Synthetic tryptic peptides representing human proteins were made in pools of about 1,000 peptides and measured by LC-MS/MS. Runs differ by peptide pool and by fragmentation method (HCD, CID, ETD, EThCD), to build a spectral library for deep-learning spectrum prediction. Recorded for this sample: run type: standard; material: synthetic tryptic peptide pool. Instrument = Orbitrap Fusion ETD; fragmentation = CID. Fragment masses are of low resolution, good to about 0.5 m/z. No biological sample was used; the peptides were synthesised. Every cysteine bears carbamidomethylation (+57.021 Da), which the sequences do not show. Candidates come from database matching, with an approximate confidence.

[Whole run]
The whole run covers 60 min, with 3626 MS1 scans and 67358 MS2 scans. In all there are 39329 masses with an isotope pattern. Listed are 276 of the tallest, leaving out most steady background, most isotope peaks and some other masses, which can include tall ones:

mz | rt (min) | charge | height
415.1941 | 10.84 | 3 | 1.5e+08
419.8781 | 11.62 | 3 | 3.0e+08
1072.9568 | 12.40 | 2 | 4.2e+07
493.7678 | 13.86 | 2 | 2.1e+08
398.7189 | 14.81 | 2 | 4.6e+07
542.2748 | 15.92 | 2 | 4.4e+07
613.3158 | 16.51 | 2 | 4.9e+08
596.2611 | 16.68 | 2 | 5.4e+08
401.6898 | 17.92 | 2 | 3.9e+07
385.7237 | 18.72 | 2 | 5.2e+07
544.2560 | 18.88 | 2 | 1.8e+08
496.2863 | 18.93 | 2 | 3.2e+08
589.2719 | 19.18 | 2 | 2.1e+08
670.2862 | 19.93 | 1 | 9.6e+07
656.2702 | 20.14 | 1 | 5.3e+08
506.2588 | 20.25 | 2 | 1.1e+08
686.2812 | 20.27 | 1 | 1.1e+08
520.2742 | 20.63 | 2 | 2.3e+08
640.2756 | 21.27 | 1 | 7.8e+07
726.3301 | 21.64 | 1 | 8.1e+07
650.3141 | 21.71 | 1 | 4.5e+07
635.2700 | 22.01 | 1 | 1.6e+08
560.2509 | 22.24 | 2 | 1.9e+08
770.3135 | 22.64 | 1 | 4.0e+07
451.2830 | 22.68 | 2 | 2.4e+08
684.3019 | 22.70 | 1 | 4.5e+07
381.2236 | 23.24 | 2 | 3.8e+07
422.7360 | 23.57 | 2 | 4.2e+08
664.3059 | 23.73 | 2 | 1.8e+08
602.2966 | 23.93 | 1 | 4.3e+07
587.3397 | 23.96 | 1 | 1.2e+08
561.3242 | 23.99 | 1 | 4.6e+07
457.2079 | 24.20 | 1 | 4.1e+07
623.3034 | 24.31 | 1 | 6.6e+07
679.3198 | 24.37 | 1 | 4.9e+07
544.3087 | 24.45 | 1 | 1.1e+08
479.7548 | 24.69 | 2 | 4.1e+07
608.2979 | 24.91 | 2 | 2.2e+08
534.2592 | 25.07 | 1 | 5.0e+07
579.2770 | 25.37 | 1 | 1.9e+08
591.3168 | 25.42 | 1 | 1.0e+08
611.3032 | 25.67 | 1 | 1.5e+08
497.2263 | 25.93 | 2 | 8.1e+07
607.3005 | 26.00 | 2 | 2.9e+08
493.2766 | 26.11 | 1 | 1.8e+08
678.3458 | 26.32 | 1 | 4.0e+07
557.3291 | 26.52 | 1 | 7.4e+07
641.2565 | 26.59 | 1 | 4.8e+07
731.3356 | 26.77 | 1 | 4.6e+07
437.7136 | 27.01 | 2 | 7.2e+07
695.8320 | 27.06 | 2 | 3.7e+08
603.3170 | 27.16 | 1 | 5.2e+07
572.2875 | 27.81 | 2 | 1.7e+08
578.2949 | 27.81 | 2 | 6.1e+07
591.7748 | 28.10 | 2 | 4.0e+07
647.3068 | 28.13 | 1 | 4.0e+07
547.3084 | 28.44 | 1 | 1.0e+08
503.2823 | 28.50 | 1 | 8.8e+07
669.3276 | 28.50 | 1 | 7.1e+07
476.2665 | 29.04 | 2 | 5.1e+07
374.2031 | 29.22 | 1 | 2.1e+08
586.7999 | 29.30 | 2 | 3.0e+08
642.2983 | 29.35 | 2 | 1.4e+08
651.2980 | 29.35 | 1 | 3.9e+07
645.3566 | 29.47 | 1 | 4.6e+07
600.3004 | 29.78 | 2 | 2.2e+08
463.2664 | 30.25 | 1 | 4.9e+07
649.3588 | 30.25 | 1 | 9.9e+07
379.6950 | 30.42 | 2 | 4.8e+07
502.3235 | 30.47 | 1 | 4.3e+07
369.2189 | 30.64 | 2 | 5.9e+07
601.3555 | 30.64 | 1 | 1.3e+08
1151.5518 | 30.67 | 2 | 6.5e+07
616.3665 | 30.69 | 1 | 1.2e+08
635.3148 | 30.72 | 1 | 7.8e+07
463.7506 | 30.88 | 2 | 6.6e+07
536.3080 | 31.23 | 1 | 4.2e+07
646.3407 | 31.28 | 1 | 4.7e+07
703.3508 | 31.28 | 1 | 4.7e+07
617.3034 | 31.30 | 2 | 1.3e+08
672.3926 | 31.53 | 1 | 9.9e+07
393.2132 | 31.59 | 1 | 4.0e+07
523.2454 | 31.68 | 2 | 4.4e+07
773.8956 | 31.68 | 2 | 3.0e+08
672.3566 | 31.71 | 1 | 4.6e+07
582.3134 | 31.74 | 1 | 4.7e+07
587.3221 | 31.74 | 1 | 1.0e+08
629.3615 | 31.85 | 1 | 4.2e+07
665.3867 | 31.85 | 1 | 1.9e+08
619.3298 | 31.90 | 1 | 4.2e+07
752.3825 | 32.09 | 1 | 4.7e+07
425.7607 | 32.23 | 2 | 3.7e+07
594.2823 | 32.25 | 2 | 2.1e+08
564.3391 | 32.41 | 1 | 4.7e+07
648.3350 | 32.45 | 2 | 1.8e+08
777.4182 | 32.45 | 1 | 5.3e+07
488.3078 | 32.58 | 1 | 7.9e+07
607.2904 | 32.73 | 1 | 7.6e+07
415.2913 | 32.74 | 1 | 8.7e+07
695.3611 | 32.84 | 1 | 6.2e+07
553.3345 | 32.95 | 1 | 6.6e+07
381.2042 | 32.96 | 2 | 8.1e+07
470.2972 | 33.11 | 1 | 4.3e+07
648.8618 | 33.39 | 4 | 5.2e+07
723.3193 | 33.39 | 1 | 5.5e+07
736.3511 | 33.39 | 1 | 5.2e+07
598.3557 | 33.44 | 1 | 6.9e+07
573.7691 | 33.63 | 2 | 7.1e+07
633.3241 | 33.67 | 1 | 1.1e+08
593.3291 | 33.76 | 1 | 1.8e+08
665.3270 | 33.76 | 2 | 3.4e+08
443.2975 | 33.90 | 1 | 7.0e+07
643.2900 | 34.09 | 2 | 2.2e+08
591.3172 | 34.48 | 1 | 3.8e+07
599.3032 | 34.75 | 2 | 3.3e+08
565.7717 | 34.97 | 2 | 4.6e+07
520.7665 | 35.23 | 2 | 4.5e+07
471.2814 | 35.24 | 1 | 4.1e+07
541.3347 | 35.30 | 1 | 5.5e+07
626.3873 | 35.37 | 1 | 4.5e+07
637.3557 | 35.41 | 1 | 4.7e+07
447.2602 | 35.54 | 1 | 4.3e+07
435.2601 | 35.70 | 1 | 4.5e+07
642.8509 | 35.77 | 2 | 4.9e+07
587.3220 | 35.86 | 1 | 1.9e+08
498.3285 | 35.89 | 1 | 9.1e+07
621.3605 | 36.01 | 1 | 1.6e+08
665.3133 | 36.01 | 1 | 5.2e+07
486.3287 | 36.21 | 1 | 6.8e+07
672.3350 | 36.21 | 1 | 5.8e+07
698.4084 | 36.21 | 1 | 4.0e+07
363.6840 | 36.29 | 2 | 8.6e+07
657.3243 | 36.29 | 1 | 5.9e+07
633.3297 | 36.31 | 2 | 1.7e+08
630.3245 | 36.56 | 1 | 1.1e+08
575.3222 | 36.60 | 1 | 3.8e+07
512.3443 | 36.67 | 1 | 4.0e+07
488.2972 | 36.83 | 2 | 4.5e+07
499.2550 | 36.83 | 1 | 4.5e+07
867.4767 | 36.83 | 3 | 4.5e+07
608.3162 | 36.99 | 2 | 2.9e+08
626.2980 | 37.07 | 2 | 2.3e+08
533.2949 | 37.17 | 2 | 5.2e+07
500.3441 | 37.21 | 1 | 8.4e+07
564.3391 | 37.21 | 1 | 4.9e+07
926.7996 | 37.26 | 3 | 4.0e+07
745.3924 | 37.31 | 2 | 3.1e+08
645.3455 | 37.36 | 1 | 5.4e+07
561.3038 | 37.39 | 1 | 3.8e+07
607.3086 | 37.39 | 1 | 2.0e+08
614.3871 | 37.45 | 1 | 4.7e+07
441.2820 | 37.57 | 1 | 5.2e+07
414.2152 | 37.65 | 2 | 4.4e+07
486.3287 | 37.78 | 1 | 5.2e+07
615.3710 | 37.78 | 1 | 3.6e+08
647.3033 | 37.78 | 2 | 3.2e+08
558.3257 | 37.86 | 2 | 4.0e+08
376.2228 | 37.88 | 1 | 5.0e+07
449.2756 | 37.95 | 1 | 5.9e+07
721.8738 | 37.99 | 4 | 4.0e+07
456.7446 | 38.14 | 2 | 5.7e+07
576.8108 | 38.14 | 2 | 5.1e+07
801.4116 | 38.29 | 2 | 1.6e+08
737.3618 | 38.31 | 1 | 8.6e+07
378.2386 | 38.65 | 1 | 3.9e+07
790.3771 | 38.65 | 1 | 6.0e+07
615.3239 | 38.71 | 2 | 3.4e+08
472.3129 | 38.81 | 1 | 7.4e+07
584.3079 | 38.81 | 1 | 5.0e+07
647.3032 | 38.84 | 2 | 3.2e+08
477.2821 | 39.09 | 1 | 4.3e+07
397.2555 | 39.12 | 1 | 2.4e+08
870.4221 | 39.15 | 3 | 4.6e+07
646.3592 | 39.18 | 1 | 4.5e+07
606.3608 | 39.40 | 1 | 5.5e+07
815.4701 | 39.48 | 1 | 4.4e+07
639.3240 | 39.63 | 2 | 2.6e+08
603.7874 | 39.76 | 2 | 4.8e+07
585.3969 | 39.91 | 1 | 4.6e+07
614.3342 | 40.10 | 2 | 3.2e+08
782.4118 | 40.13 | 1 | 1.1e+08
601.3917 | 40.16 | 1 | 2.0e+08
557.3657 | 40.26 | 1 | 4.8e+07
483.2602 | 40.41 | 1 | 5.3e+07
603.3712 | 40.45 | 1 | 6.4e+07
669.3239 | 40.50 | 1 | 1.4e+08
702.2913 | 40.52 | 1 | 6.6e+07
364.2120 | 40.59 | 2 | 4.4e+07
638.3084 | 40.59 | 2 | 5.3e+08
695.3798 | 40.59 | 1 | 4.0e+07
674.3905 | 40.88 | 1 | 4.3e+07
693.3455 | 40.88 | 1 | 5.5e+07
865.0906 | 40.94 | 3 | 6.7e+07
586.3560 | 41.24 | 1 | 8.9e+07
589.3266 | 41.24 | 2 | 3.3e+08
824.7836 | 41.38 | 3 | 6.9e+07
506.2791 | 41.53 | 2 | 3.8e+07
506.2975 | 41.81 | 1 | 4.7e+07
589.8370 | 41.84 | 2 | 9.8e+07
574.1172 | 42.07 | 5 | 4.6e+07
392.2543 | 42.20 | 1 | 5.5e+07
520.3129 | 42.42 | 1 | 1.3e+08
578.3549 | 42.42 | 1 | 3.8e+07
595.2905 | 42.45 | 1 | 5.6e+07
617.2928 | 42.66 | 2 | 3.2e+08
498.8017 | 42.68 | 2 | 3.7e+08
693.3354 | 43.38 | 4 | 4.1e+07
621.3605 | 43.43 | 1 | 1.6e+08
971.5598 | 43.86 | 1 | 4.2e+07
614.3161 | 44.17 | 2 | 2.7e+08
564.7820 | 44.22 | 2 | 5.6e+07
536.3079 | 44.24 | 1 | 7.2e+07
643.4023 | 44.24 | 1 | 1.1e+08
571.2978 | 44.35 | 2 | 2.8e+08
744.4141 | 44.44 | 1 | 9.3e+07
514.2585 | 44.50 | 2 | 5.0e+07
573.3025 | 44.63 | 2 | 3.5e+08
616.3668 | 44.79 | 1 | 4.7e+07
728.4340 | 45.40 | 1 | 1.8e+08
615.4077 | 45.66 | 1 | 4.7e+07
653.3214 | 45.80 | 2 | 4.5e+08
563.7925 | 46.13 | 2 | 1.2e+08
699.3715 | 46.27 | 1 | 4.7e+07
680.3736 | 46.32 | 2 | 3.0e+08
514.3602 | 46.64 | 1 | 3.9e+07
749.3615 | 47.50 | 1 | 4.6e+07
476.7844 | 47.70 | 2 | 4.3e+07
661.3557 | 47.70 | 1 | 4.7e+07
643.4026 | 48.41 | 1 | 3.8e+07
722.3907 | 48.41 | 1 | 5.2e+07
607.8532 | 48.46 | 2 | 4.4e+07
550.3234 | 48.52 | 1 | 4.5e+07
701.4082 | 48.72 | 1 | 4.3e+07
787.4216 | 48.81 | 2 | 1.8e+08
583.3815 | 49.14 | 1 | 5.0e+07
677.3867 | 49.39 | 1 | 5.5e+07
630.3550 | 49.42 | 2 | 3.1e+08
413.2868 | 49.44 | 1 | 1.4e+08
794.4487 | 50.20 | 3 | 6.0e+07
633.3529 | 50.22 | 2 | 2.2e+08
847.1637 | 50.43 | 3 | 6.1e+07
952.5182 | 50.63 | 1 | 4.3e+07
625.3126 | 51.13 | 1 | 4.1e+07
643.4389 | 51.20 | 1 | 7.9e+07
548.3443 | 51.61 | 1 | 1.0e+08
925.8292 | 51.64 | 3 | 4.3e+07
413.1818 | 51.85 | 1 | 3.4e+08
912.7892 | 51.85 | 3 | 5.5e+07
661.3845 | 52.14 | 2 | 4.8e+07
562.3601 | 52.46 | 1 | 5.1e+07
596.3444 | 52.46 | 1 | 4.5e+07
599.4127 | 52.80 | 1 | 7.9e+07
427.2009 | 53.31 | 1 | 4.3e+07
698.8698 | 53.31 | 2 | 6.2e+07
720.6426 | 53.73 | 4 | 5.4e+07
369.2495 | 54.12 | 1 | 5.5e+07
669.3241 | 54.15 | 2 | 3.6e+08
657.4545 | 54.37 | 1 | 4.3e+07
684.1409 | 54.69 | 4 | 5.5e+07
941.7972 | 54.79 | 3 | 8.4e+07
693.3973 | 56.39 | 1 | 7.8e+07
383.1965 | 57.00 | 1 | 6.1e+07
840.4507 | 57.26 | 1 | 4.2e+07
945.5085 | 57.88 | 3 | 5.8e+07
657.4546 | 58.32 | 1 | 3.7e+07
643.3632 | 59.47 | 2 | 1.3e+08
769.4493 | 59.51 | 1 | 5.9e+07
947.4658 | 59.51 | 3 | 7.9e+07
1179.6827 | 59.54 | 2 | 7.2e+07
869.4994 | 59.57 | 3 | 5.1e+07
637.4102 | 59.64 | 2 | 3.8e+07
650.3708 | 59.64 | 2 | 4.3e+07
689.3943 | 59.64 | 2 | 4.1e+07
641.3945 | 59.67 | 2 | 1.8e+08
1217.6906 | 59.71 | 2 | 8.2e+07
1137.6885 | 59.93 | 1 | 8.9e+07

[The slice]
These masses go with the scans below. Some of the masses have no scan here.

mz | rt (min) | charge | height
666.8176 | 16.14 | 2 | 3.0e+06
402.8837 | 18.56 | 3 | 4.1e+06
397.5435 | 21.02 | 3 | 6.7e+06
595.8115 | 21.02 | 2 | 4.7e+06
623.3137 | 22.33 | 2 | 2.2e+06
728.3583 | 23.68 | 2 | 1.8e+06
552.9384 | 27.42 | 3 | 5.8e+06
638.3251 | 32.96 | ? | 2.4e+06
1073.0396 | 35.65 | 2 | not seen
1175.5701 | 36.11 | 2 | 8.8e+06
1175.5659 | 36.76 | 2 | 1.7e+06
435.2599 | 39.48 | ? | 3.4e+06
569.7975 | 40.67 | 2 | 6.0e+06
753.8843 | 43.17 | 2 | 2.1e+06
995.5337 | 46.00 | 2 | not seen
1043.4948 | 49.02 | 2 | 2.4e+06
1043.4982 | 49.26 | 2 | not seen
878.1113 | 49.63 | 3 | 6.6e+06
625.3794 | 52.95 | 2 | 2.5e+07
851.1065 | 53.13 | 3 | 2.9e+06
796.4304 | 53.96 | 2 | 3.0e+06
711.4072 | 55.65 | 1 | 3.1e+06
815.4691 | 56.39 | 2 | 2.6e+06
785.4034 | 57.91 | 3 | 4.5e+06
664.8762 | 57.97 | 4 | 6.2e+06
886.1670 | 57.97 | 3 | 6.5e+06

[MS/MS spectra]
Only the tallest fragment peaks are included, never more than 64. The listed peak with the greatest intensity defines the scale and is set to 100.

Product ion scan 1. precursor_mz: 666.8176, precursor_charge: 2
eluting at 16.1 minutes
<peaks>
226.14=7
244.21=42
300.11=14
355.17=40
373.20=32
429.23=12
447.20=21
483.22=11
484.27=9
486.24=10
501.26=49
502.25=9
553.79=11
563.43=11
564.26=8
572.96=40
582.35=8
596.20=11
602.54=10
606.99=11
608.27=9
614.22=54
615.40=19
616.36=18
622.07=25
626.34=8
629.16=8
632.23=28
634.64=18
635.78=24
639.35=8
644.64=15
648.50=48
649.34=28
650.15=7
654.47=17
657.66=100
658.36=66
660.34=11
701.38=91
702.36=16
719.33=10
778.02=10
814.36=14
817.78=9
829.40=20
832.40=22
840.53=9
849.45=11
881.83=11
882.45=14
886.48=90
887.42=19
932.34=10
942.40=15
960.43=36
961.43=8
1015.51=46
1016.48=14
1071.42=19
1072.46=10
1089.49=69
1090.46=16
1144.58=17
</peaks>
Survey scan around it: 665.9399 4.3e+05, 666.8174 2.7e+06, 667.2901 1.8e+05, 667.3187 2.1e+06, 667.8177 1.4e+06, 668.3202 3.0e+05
Peptide call: TSEEGQSIQEPK (prob. 99%)
Interpreted peaks: y2 at 244.21, y3 at 373.20, y4 at 501.26, y6 at 701.38, y7 at 829.40, y8 at 886.48, y9 at 1015.51, y10 at 1144.58, y10^2 at 572.96, b4 at 447.20, b6 at 632.23, b7 at 719.33, b8 at 832.40, b9 at 960.43, b10 at 1089.49, y2-H2O at 226.14, y3-H2O at 355.17, y4-H2O at 483.22, b3-H2O at 300.11, b4-H2O at 429.23, b5-H2O at 486.24, b8-H2O at 814.36, b9-H2O at 942.40, b10-H2O at 1071.42, y5 or b6-H2O at 614.22, p-H2O^2 at 657.66, y4 13C at 502.25, y6 13C at 702.36, y8 13C at 887.42, b9 13C at 961.43, y9 13C at 1016.48, b10 13C at 1090.46

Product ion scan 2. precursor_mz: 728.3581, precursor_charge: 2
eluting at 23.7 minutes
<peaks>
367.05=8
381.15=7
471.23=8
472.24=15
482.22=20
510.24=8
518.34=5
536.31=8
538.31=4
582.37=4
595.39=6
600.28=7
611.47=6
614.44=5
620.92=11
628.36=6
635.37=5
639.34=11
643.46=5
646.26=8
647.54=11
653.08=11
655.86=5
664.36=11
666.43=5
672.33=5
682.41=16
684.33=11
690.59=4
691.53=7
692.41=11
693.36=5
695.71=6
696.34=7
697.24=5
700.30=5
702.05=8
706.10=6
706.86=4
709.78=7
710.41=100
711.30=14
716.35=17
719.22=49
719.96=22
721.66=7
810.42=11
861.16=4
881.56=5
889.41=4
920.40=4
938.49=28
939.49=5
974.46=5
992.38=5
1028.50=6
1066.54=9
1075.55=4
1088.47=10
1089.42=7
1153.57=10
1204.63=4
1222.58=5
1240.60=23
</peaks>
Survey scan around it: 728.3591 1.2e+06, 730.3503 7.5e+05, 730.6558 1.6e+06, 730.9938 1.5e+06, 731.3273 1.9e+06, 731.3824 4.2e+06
Peptide call: SQSSQGAQSLTFSK (prob. 99%)
Interpreted peaks: y3 at 381.15, y4 at 482.22, y5 at 595.39, y6 at 682.41, y7 at 810.42, y8 at 881.56, y9 at 938.49, y10 at 1066.54, y11 at 1153.57, y12 at 1240.60, y12^2 at 620.92, b5 at 518.34, b7 at 646.26, b10 at 974.46, b11 at 1075.55, y6-H2O at 664.36, y9-H2O at 920.40, b12-H2O at 1204.63, p-H2O^2 at 719.22, y9 13C at 939.49

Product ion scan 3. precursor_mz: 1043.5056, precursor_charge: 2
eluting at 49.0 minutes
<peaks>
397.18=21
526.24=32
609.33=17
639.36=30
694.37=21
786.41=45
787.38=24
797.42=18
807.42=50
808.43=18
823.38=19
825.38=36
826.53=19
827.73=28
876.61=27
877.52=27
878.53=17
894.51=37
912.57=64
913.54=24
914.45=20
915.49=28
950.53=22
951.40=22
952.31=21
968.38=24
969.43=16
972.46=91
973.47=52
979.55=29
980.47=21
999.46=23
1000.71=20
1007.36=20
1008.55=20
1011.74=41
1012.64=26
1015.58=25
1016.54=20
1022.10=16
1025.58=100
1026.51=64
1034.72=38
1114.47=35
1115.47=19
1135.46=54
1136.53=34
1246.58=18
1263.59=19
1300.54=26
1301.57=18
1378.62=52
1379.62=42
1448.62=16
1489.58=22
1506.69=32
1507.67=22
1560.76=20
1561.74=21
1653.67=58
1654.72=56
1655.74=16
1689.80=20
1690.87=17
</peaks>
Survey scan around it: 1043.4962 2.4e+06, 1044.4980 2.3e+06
Peptide call: YVAVFQDQYGEFLELQH (prob. 90%)
Interpreted peaks: y3 at 397.18, y4 at 526.24, y5 at 639.36, y6 at 786.41, y7 at 915.49, y8 at 972.46, y9 at 1135.46, y10 at 1263.59, y11 at 1378.62, y12 at 1506.69, y13 at 1653.67, y15^2 at 912.57, b7 at 823.38, b9 at 1114.47, b11 at 1300.54, b13 at 1560.76, b14 at 1689.80, y10-NH3 at 1246.58, p-H2O^2 at 1034.72, y6 13C at 787.38, y8 13C at 973.47, b9 13C at 1115.47, y9 13C at 1136.53, b11 13C at 1301.57, y11 13C at 1379.62, y12 13C at 1507.67, b13 13C at 1561.74, y13 13C at 1654.72, b14 13C at 1690.87

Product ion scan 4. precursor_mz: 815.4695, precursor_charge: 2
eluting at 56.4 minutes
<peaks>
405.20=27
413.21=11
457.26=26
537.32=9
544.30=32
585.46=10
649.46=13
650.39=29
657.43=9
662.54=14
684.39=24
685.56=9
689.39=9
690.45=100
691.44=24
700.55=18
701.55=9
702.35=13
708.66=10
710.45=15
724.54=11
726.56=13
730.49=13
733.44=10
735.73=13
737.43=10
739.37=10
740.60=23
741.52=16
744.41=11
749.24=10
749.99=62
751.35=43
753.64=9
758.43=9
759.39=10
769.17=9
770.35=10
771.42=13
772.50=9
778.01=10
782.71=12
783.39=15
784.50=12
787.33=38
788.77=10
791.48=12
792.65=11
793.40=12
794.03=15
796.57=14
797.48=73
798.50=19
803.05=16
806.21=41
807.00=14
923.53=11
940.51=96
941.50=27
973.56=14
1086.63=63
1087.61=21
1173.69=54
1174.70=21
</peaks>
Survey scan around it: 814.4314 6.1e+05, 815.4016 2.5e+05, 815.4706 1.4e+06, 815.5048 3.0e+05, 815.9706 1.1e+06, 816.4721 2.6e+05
Peptide call: YSVKVLPWLSPEVL (prob. 99%)
Interpreted peaks: y4 at 457.26, y5 at 544.30, y6 at 657.43, y8 at 940.51, b6 at 690.45, b7 at 787.33, b8 at 973.56, b9 at 1086.63, b10 at 1173.69, b13^2 at 749.99, p-H2O^2 at 806.21, b6 13C at 691.44, y8 13C at 941.50, b9 13C at 1087.61, b10 13C at 1174.70

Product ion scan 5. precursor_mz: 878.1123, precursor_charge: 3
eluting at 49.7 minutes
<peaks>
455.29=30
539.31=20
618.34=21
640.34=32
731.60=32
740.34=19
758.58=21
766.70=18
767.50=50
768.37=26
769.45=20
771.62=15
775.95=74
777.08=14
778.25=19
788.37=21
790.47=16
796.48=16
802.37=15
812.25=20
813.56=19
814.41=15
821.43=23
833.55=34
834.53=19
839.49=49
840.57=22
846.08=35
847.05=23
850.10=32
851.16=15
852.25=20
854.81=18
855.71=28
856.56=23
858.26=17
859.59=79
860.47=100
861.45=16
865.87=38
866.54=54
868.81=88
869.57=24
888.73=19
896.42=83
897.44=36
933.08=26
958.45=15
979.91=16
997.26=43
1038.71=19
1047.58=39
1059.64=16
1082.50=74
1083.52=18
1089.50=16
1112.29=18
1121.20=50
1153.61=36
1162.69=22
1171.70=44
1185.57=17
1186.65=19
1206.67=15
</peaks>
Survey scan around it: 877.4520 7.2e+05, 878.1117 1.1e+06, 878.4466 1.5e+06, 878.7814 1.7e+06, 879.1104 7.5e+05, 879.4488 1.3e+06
Peptide call: QNAPHITATPTSFLAWGAQTFTSGK (prob. 90%)
Interpreted peaks: y5 at 539.31, y6 at 640.34, y7 at 768.37, y8 at 839.49, y9 at 896.42, y10 at 1082.50, y11 at 1153.61, y16^2 at 850.10, b8 at 833.55, b14^2 at 740.34, b15^2 at 775.95, b16^2 at 868.81, b18^2 at 933.08, b19^2 at 997.26, b20^2 at 1047.58, b21^2 at 1121.20, b22^2 at 1171.70, y8-H2O at 821.43, b20-H2O^2 at 1038.71, b22-H2O^2 at 1162.69, b8 13C at 834.53, y8 13C at 840.57, y10 13C at 1083.52

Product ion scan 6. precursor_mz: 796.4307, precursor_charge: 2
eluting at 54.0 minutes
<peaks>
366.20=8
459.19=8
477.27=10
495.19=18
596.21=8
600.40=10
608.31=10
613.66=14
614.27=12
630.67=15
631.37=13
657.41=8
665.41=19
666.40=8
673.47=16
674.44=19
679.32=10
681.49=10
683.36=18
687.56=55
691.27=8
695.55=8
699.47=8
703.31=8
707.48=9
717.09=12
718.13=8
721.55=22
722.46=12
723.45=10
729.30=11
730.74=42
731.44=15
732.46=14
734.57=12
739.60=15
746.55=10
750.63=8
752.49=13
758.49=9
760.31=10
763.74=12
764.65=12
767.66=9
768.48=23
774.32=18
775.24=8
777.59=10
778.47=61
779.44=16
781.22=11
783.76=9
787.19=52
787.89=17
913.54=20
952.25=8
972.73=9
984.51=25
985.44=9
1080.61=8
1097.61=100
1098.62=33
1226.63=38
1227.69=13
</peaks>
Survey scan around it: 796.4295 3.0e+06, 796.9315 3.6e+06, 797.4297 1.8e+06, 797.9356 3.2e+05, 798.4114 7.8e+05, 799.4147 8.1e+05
Peptide call: GPLQFRDVAIEFSL (prob. 99%)
Interpreted peaks: y3 at 366.20, y4 at 495.19, y5 at 608.31, y6 at 679.32, y7 at 778.47, b6 at 699.47, b8 at 913.54, b9 at 984.51, b10 at 1097.61, b11 at 1226.63, b12^2 at 687.56, b13^2 at 730.74, y4-H2O at 477.27, b10-NH3 at 1080.61, p-H2O^2 at 787.19, y7 13C at 779.44, b9 13C at 985.44, b10 13C at 1098.62, b11 13C at 1227.69

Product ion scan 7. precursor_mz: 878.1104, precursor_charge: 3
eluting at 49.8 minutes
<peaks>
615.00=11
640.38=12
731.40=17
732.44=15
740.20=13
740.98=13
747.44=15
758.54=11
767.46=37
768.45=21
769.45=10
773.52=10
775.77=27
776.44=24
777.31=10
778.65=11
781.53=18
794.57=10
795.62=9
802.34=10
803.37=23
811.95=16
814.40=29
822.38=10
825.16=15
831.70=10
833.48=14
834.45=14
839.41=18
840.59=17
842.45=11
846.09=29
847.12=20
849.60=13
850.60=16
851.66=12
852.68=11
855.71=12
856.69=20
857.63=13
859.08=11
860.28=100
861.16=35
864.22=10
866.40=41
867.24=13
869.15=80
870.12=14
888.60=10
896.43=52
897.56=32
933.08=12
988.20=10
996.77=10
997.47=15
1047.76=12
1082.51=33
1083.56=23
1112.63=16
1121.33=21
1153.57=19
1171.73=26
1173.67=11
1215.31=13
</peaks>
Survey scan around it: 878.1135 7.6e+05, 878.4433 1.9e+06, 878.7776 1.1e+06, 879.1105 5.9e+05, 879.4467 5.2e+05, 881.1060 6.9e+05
Same precursor as scan 5 and at about the same time. The peaks in common include scan 5's b20^2, b21^2, b22^2, y6, y8, y9, y10 and y11.
Peptide call: QNAPHITATPTSFLAWGAQTFTSGK (prob. 99%)
Interpreted peaks: y6 at 640.38, y8 at 839.41, y9 at 896.43, y10 at 1082.51, y11 at 1153.57, b8 at 833.48, b16^2 at 869.15, b18^2 at 933.08, b20^2 at 1047.76, b21^2 at 1121.33, b22^2 at 1171.73, b23^2 at 1215.31, y8-NH3 at 822.38, y10 13C at 1083.56

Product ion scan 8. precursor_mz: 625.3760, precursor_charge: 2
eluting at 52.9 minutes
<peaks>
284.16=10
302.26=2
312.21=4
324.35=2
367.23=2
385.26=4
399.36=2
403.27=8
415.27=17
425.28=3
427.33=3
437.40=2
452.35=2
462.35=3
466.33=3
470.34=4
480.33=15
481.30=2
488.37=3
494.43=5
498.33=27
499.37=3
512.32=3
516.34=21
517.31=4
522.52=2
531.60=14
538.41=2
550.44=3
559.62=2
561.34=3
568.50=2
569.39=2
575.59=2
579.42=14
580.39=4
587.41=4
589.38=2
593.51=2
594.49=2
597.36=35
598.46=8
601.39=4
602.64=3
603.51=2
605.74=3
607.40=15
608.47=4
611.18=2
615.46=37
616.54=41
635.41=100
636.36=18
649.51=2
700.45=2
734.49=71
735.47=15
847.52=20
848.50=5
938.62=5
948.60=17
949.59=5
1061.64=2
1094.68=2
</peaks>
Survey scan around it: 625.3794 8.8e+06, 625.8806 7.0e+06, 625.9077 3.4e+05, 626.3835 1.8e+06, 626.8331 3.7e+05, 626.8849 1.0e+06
Peptide call: STLTLVPLLGVH (prob. 90%)
Interpreted peaks: y3 at 312.21, y4 at 425.28, y5 at 538.41, y6 at 635.41, y7 at 734.49, y8 at 847.52, y9 at 948.60, y10 at 1061.64, y10^2 at 531.60, b4 at 403.27, b5 at 516.34, b6 at 615.46, b9 at 938.62, b11 at 1094.68, b3-H2O at 284.16, b4-H2O at 385.26, b5-H2O at 498.33, b6-H2O at 597.36, a5 at 488.37, a6 at 587.41, p-H2O^2 at 616.54, b5-H2O 13C at 499.37, b5 13C at 517.31, b6-H2O 13C at 598.46, y6 13C at 636.36, y7 13C at 735.47, y8 13C at 848.50, y9 13C at 949.59

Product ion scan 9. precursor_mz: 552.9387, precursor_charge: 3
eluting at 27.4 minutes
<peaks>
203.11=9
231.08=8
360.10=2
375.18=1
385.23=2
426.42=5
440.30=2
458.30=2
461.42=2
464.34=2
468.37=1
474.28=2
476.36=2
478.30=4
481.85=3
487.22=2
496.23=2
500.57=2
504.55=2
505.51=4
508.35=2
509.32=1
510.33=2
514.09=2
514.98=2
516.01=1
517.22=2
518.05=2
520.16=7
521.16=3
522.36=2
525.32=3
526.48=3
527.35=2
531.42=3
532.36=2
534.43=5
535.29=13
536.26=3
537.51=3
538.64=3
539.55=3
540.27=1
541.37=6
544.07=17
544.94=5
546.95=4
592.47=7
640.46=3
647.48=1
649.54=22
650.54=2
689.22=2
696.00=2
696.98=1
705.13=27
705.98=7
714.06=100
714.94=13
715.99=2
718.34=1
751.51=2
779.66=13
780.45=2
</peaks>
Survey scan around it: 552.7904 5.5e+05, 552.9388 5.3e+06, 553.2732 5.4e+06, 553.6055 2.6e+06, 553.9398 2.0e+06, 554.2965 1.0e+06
Peptide call: VMENSSGTPDILTRH (prob. 99%)
Interpreted peaks: y7^2 at 426.42, y9^2 at 505.51, y11^2 at 592.47, y12^2 at 649.54, y13^2 at 714.06, y14^2 at 779.66, b2 at 231.08, b3 at 360.10, b5-NH3 at 544.07, a2 at 203.11, b7 or y13-H2O^2 at 705.13, b5-NH3 13C at 544.94

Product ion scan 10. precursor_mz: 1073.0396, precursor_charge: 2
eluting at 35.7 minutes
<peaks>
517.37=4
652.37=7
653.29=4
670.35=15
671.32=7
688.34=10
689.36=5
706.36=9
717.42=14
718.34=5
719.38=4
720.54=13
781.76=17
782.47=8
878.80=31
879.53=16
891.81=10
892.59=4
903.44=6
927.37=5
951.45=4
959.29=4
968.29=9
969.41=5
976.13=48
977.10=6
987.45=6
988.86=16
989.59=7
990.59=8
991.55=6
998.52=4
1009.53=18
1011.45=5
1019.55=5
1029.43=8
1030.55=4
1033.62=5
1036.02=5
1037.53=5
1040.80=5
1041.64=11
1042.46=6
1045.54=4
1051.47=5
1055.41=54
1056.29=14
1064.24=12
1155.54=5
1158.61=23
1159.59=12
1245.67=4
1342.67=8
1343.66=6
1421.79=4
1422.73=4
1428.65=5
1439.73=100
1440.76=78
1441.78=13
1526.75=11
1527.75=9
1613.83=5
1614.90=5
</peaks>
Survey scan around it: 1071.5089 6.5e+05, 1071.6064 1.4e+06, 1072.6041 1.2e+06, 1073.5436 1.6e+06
Peptide call: PLSFSSSPPSPASSVSLNQGAK (prob. 99%)
Interpreted peaks: y5 at 517.37, y7 at 717.42, y9 at 903.44, y10 at 990.59, y12 at 1158.61, y13 at 1245.67, y14 at 1342.67, y15 at 1439.73, y15^2 at 720.54, y16 at 1526.75, y17 at 1613.83, y20^2 at 968.29, b7 at 706.36, b10 at 987.45, b12 at 1155.54, b15 at 1428.65, y15-H2O at 1421.79, b7-H2O at 688.34, p-H2O^2 at 1064.24, y7 13C at 718.34, y10 13C at 991.55, y12 13C at 1159.59, y14 13C at 1343.66, y15 13C at 1440.76, y16 13C at 1527.75, y17 13C at 1614.90

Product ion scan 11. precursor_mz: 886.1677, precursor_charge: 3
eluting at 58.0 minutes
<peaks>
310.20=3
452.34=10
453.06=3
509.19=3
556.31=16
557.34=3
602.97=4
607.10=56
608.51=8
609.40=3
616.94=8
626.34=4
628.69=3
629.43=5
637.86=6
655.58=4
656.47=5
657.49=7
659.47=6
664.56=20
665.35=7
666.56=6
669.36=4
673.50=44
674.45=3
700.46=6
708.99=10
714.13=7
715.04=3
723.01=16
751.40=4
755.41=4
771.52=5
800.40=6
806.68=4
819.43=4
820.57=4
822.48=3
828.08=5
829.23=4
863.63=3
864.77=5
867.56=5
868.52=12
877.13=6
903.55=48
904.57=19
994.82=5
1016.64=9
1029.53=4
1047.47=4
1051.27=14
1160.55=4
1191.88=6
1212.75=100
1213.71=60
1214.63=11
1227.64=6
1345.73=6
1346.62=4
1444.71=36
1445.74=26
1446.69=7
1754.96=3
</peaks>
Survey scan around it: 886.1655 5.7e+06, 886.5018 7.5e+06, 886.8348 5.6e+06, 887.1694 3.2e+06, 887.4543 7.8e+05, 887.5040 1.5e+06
Peptide call: EESGFLREVLNAVPVLPHIPALAGK (prob. 99%)
Interpreted peaks: y6 at 556.31, y7 at 669.36, y9 at 903.55, y9^2 at 452.34, y10 at 1016.64, y12 at 1212.75, y12^2 at 607.10, y13^2 at 656.47, b7 at 819.43, b9 at 1047.47, b10 at 1160.55, b11^2 at 637.86, b12 at 1345.73, b12^2 at 673.50, b13 at 1444.71, b13^2 at 723.01, b18^2 at 994.82, b19^2 at 1051.27, b22^2 at 1191.88, b9-H2O at 1029.53, b12-H2O^2 at 664.56, b16-H2O^2 at 868.52, y6 13C at 557.34, y9 13C at 904.57, y12 13C at 1213.71, b12 13C at 1346.62, b13 13C at 1445.74

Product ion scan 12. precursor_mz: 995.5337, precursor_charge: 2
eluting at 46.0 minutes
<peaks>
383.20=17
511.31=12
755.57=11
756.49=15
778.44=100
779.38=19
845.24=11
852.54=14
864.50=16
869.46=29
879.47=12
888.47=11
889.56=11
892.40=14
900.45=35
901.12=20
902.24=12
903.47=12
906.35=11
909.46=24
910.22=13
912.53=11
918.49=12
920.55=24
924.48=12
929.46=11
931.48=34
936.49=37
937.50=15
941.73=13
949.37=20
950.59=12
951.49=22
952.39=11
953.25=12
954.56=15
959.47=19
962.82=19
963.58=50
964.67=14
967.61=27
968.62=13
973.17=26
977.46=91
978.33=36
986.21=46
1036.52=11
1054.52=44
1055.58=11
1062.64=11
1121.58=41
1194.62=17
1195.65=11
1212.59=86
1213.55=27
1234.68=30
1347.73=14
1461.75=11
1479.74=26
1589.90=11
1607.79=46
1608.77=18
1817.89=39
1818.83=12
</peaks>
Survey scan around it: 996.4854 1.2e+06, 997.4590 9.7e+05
Peptide call: LQGQESILGQGTPGLQPLPG (prob. 90%)
Interpreted peaks: y4 at 383.20, y5 at 511.31, y8 at 778.44, y9 at 879.47, y10 at 936.49, y12 at 1121.58, y13 at 1234.68, y14 at 1347.73, b7 at 756.49, b8 at 869.46, b10 at 1054.52, b12 at 1212.59, b15 at 1479.74, b16 at 1607.79, b18 at 1817.89, y10-H2O at 918.49, b8-NH3 at 852.54, b9-NH3 at 909.46, b10-H2O at 1036.52, b12-H2O at 1194.62, b15-H2O at 1461.75, b16-H2O at 1589.90, p-H2O^2 at 986.21, y8 13C at 779.38, y10 13C at 937.50, b10 13C at 1055.58, b12-H2O 13C at 1195.65, b12 13C at 1213.55, b16 13C at 1608.77, b18 13C at 1818.83

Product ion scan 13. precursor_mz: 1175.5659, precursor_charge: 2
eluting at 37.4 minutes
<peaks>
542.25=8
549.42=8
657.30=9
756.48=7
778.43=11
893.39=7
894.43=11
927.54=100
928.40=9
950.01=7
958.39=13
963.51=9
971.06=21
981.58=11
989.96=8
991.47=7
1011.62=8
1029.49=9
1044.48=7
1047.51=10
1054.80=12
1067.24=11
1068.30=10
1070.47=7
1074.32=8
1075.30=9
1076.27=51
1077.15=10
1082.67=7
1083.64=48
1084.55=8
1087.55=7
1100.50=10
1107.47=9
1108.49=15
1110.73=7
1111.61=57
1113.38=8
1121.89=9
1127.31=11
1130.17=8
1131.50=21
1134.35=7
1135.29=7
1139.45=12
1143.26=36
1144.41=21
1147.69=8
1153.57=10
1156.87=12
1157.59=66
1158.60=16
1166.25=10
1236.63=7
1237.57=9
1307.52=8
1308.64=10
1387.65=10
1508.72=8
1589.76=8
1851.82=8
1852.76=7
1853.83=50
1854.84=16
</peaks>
Peptide call: LAGPASPPAGGSSGGVETTVDFYGR (prob. 90%)
Interpreted peaks: y4 at 542.25, y5 at 657.30, y6 at 756.48, y8 at 958.39, y9 at 1087.55, y13 at 1387.65, y19 at 1853.83, y19^2 at 927.54, y20^2 at 971.06, y23^2 at 1083.64, b12 at 963.51, b14 at 1107.47, y9-NH3 at 1070.47, y19 13C at 1854.84

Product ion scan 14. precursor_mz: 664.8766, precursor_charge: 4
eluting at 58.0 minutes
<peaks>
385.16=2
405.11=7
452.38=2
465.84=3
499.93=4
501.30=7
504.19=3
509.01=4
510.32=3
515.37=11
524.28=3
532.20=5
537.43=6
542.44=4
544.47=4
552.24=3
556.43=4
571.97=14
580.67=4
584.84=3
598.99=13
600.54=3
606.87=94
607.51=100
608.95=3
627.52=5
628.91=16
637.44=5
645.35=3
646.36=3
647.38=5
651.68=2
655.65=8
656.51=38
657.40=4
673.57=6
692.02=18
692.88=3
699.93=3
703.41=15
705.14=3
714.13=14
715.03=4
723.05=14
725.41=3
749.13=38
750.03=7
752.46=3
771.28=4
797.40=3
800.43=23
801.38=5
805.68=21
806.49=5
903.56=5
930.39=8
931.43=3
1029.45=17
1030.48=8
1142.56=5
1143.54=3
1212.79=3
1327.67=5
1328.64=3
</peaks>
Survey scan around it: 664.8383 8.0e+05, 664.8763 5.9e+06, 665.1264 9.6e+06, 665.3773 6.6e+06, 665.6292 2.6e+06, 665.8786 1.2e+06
Same neutral mass as scan 11, in a different charge state and at about the same time. Recurring here: scan 11's b12^2, b13^2, y6, y9, y12, y12^2 and y13^2.
Peptide call: EESGFLREVLNAVPVLPHIPALAGK (prob. 99%)
Interpreted peaks: y6 at 556.43, y9 at 903.56, y12 at 1212.79, y12^2 at 606.87, y13^2 at 656.51, y14^2 at 692.02, y15^2 at 749.13, y16^2 at 805.68, y20^3 at 703.41, y23^3 at 800.43, b12^2 at 673.57, b13^2 at 723.05, b4-H2O at 385.16, b5-H2O at 532.20, b6-H2O at 645.35, b8-H2O at 930.39, b9-H2O at 1029.45, b9-H2O^2 at 515.37, b10-H2O at 1142.56, b10-H2O^2 at 571.97, b11-H2O^2 at 628.91, b12-H2O at 1327.67, b13-H2O^2 at 714.13, b12-H2O 13C at 1328.64

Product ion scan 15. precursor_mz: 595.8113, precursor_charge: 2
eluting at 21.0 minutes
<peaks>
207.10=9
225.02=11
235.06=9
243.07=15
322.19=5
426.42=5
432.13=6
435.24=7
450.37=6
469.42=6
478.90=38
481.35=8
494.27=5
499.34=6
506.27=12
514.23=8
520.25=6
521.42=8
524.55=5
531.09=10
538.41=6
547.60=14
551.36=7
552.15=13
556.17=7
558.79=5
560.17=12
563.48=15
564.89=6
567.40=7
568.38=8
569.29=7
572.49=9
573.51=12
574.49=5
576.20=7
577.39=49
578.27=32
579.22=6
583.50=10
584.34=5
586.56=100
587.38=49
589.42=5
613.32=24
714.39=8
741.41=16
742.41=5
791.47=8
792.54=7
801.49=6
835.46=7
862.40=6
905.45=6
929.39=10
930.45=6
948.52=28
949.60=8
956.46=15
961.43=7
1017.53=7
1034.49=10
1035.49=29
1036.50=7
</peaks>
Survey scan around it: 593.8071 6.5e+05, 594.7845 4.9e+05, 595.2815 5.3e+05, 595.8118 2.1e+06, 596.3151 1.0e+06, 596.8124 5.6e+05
Peptide call: SFSQKGSLISH (prob. 99%)
Interpreted peaks: y2 at 243.07, y6 at 613.32, y7 at 741.41, y8^2 at 435.24, y9 at 956.46, y9^2 at 478.90, b2 at 235.06, b3 at 322.19, b8 at 835.46, b9 at 948.52, b10 at 1035.49, y2-H2O at 225.02, b4-H2O at 432.13, b5-H2O at 560.17, b10-H2O at 1017.53, a2 at 207.10, p-H2O^2 at 586.56, y7 13C at 742.41, b9 13C at 949.60, b10 13C at 1036.50

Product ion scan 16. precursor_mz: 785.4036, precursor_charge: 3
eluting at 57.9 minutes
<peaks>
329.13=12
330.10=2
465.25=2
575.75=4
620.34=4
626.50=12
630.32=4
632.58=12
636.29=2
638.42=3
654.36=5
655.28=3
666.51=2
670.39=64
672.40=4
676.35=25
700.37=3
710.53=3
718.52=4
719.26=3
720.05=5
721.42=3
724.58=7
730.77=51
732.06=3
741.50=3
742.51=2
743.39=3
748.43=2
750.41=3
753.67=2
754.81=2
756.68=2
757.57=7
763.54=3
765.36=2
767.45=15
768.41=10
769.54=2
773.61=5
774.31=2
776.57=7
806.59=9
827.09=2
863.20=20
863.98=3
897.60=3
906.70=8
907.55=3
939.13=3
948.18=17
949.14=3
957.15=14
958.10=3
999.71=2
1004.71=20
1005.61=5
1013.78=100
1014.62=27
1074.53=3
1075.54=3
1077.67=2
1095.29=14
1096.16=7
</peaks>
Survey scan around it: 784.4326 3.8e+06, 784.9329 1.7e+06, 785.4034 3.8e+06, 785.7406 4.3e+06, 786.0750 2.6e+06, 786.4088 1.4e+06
Peptide call: TTHAPPGDTLVHLGDVLSTLYF (prob. 90%)
Interpreted peaks: y2 at 329.13, y5 at 630.32, y6 at 743.39, b16^2 at 806.59, b17^2 at 863.20, b19^2 at 957.15, b20^2 at 1013.78, b20^3 at 676.35, b21^2 at 1095.29, b21^3 at 730.77, b19-H2O^2 at 948.18, b20-H2O^2 at 1004.71, y11^2 or b19-H2O^3 at 632.58, b13^2 or b20-H2O^3 at 670.39

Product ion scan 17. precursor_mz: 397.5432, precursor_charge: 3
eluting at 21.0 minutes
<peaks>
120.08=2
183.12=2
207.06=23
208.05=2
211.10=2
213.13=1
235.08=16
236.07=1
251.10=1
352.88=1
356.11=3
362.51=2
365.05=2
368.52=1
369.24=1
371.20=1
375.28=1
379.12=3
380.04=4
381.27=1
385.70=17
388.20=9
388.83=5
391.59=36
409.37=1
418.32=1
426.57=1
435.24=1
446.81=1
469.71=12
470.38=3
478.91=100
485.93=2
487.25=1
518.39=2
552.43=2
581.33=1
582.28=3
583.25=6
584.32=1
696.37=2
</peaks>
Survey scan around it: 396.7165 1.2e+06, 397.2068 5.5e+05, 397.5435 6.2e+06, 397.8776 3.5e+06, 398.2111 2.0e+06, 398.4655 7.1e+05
Peptide call: SFSQKGSLISH (prob. 99%)
Interpreted peaks: y3 at 356.11, y9^2 at 478.91, b2 at 235.08, y9-H2O^2 at 469.71, a2 at 207.06, p-H2O^3 at 391.59

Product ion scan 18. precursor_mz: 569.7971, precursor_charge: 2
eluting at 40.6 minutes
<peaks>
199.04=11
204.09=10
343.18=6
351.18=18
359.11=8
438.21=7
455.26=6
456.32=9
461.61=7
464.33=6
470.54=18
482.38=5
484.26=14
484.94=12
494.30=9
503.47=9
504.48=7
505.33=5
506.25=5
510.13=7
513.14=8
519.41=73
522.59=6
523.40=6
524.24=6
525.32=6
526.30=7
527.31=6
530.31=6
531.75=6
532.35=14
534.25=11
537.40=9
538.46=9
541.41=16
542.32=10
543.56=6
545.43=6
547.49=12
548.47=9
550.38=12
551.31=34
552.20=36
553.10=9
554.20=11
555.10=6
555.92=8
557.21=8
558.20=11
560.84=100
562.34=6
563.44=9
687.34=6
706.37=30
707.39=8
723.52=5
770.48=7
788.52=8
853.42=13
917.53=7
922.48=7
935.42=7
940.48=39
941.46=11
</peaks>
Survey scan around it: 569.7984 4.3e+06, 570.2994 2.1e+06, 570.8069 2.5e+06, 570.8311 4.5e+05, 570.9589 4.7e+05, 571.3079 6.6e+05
Peptide call: TPSFNQLFGK (prob. 99%)
Interpreted peaks: y2 at 204.09, y3 at 351.18, y4 at 464.33, y6 at 706.37, y7 at 853.42, y8 at 940.48, y9^2 at 519.41, b2 at 199.04, b8 at 935.42, y8-H2O at 922.48, b7-H2O at 770.48, b8-H2O at 917.53, p-H2O^2 at 560.84, y6 13C at 707.39, y8 13C at 941.46

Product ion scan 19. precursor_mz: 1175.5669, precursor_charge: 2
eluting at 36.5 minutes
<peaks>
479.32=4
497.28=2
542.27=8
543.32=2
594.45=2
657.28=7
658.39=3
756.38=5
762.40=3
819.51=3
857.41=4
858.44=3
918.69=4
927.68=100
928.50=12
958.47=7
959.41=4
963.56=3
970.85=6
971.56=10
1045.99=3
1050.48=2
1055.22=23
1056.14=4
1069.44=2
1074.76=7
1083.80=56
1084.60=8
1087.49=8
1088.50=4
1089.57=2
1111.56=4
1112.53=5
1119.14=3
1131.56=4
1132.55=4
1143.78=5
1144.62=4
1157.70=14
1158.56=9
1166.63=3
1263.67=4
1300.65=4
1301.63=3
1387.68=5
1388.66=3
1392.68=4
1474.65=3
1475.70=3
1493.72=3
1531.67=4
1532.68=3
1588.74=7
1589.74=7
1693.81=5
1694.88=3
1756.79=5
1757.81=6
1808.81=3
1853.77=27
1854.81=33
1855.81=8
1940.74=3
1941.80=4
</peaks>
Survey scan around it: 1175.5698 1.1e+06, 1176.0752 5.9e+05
The same precursor as scan 13. Recurring here: scan 13's y5, y6, y8, y9, y13, y19, y19^2 and y23^2.
Peptide call: LAGPASPPAGGSSGGVETTVDFYGR (prob. 99%)
Interpreted peaks: y4 at 542.27, y5 at 657.28, y6 at 756.38, y7 at 857.41, y8 at 958.47, y9 at 1087.49, y12 at 1300.65, y13 at 1387.68, y14 at 1474.65, y15 at 1531.67, y16 at 1588.74, y18 at 1756.79, y19 at 1853.77, y19^2 at 927.68, y22^2 at 1055.22, y23^2 at 1083.80, y24^2 at 1119.14, b6 at 497.28, b7 at 594.45, b9 at 762.40, b10 at 819.51, b12 at 963.56, b13 at 1050.48, b16 at 1263.67, b17 at 1392.68, b18 at 1493.72, b20 at 1693.81, b21 at 1808.81, y9-H2O at 1069.44, b6-H2O at 479.32, b18-H2O at 1475.70, p-H2O^2 at 1166.63, y4 13C at 543.32, y5 13C at 658.39, y8 13C at 959.41, y9 13C at 1088.50, y12 13C at 1301.63, y13 13C at 1388.66, y15 13C at 1532.68, y16 13C at 1589.74, b20 13C at 1694.88, y18 13C at 1757.81, y19 13C at 1854.81

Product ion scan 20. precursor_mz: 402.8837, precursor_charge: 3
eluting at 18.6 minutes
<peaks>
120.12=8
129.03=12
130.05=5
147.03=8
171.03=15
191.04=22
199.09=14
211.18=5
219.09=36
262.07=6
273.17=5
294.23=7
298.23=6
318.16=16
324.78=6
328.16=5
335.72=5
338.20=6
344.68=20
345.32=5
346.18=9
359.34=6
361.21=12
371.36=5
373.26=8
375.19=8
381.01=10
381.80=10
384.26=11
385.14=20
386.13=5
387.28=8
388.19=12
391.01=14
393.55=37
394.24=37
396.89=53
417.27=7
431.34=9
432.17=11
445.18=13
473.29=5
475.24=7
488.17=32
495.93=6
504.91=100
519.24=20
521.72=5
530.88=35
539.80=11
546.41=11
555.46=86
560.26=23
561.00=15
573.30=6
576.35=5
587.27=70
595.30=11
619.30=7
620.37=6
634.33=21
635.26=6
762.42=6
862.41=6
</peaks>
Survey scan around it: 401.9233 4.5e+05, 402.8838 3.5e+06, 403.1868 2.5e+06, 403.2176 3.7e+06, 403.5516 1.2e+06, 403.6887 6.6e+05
Peptide call: PTFVKDSAVDK (prob. 99%)
Interpreted peaks: y1 at 147.03, y2 at 262.07, y3 at 361.21, y4 at 432.17, y5 at 519.24, y6 at 634.33, y7 at 762.42, y7^2 at 381.80, y8^2 at 431.34, y9^2 at 504.91, y10^2 at 555.46, b2 at 199.09, b3 at 346.18, b4 at 445.18, b5 at 573.30, b6^2 at 344.68, b7^2 at 388.19, b9^2 at 473.29, b10^2 at 530.88, y1-H2O at 129.03, y10-H2O^2 at 546.41, b3-H2O at 328.16, b6-H2O^2 at 335.72, b10-H2O^2 at 521.72, a2 at 171.03, a4 at 417.27, p-H2O^3 at 396.89, imm F at 120.12, y6 13C at 635.26

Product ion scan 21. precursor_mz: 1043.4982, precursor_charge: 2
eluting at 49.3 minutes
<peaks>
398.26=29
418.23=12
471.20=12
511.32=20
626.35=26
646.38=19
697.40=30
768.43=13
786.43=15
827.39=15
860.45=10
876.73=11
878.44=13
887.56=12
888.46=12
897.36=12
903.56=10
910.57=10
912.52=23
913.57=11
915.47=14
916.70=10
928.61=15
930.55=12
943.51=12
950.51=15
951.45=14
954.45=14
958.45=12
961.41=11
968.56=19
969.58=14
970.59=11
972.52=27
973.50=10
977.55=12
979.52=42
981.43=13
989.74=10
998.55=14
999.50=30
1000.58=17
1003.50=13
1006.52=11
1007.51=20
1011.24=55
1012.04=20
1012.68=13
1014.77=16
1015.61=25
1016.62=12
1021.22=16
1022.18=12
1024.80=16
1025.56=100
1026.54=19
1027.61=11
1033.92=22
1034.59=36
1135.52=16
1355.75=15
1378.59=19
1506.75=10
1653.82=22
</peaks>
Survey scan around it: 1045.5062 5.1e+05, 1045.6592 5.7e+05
Same precursor as scan 3 and at about the same time. The peaks in common include scan 3's y6, y7, y8, y9, y11, y12, y13 and y15^2.
Peptide call: YVAVFQDQYGEFLELQH (prob. 99%)
Interpreted peaks: y6 at 786.43, y7 at 915.47, y8 at 972.52, y9 at 1135.52, y11 at 1378.59, y12 at 1506.75, y13 at 1653.82, y13^2 at 827.39, y15^2 at 912.52, y6-H2O at 768.43, y7-H2O at 897.36, y8-H2O at 954.45, p-H2O^2 at 1034.59, y8 13C at 973.50

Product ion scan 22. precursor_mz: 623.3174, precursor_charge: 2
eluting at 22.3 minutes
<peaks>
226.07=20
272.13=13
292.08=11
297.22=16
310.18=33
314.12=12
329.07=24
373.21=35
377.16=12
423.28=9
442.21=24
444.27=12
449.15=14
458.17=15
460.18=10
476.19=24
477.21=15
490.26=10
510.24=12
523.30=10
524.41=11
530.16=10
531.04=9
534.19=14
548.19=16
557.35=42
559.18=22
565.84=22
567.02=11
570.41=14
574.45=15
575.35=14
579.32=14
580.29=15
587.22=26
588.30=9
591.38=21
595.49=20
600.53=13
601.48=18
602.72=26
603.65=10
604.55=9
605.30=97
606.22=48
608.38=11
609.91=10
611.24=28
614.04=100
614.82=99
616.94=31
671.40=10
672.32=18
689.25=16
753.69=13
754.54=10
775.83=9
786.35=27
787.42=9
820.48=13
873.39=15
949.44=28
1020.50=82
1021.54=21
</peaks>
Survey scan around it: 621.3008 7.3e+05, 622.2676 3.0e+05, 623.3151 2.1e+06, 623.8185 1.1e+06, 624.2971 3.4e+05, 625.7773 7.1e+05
Peptide call: PQAYNDAITPR (prob. 99%)
Interpreted peaks: y2 at 272.13, y3 at 373.21, y5 at 557.35, y6 at 672.32, y7 at 786.35, y8 at 949.44, y9 at 1020.50, b2 at 226.07, b3 at 297.22, b4 at 460.18, b6 at 689.25, b8 at 873.39, b4-H2O at 442.21, p-H2O^2 at 614.04, y7 13C at 787.42, y9 13C at 1021.54

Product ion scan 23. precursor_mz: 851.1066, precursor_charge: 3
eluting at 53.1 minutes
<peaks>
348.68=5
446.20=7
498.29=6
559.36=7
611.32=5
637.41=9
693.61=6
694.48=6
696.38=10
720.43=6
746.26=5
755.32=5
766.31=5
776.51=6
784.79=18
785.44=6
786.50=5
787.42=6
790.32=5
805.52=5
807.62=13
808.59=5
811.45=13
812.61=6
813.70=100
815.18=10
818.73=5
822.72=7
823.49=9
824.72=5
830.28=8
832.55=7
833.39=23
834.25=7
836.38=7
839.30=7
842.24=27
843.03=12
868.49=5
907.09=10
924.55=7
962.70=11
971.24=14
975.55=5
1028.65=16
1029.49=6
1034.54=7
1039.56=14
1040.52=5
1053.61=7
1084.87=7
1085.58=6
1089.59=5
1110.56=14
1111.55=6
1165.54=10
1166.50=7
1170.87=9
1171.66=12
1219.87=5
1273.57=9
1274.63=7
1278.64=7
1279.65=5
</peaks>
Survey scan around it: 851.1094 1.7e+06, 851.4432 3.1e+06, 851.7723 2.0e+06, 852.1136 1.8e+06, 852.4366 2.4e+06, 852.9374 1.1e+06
Peptide call: IPGDLDQEPSLLYADLDHLALSR (prob. 99%)
Interpreted peaks: y4 at 446.20, y5 at 559.36, y6 at 696.38, y6^2 at 348.68, y7 at 811.45, y8 at 924.55, y9 at 1039.56, y10 at 1110.56, y11 at 1273.57, y11^2 at 637.41, y15^2 at 842.24, y16^2 at 907.09, y17^2 at 971.24, y18^2 at 1028.65, y21^2 at 1170.87, y22^3 at 813.70, b6 at 611.32, b8 at 868.49, b11 at 1165.54, b12 at 1278.64, b19^2 at 1053.61, y15-H2O^2 at 833.39, b10-H2O at 1034.54, y7 13C at 812.61, y9 13C at 1040.52, y10 13C at 1111.55, b11 13C at 1166.50, y11 13C at 1274.63, b12 13C at 1279.65

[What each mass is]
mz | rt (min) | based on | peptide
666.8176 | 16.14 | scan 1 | TSEEGQSIQEPK
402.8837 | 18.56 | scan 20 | PTFVKDSAVDK
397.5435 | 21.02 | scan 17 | SFSQKGSLISH
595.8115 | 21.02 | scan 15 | SFSQKGSLISH
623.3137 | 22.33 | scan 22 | PQAYNDAITPR
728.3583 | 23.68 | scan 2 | SQSSQGAQSLTFSK
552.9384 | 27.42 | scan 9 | VMENSSGTPDILTRH
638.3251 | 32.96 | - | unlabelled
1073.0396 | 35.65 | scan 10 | PLSFSSSPPSPASSVSLNQGAK
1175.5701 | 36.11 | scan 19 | LAGPASPPAGGSSGGVETTVDFYGR
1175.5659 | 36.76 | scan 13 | LAGPASPPAGGSSGGVETTVDFYGR
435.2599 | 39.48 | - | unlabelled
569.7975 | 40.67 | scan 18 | TPSFNQLFGK
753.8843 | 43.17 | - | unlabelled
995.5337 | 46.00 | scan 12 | LQGQESILGQGTPGLQPLPG
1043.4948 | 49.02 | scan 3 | YVAVFQDQYGEFLELQH
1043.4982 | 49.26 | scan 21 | YVAVFQDQYGEFLELQH
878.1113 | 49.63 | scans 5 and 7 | QNAPHITATPTSFLAWGAQTFTSGK
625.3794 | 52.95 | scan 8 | STLTLVPLLGVH
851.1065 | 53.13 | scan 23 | IPGDLDQEPSLLYADLDHLALSR
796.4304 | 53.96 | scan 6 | GPLQFRDVAIEFSL
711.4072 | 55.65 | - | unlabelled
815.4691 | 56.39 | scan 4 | YSVKVLPWLSPEVL
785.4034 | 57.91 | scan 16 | TTHAPPGDTLVHLGDVLSTLYF
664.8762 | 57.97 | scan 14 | EESGFLREVLNAVPVLPHIPALAGK
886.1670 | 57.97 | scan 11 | EESGFLREVLNAVPVLPHIPALAGK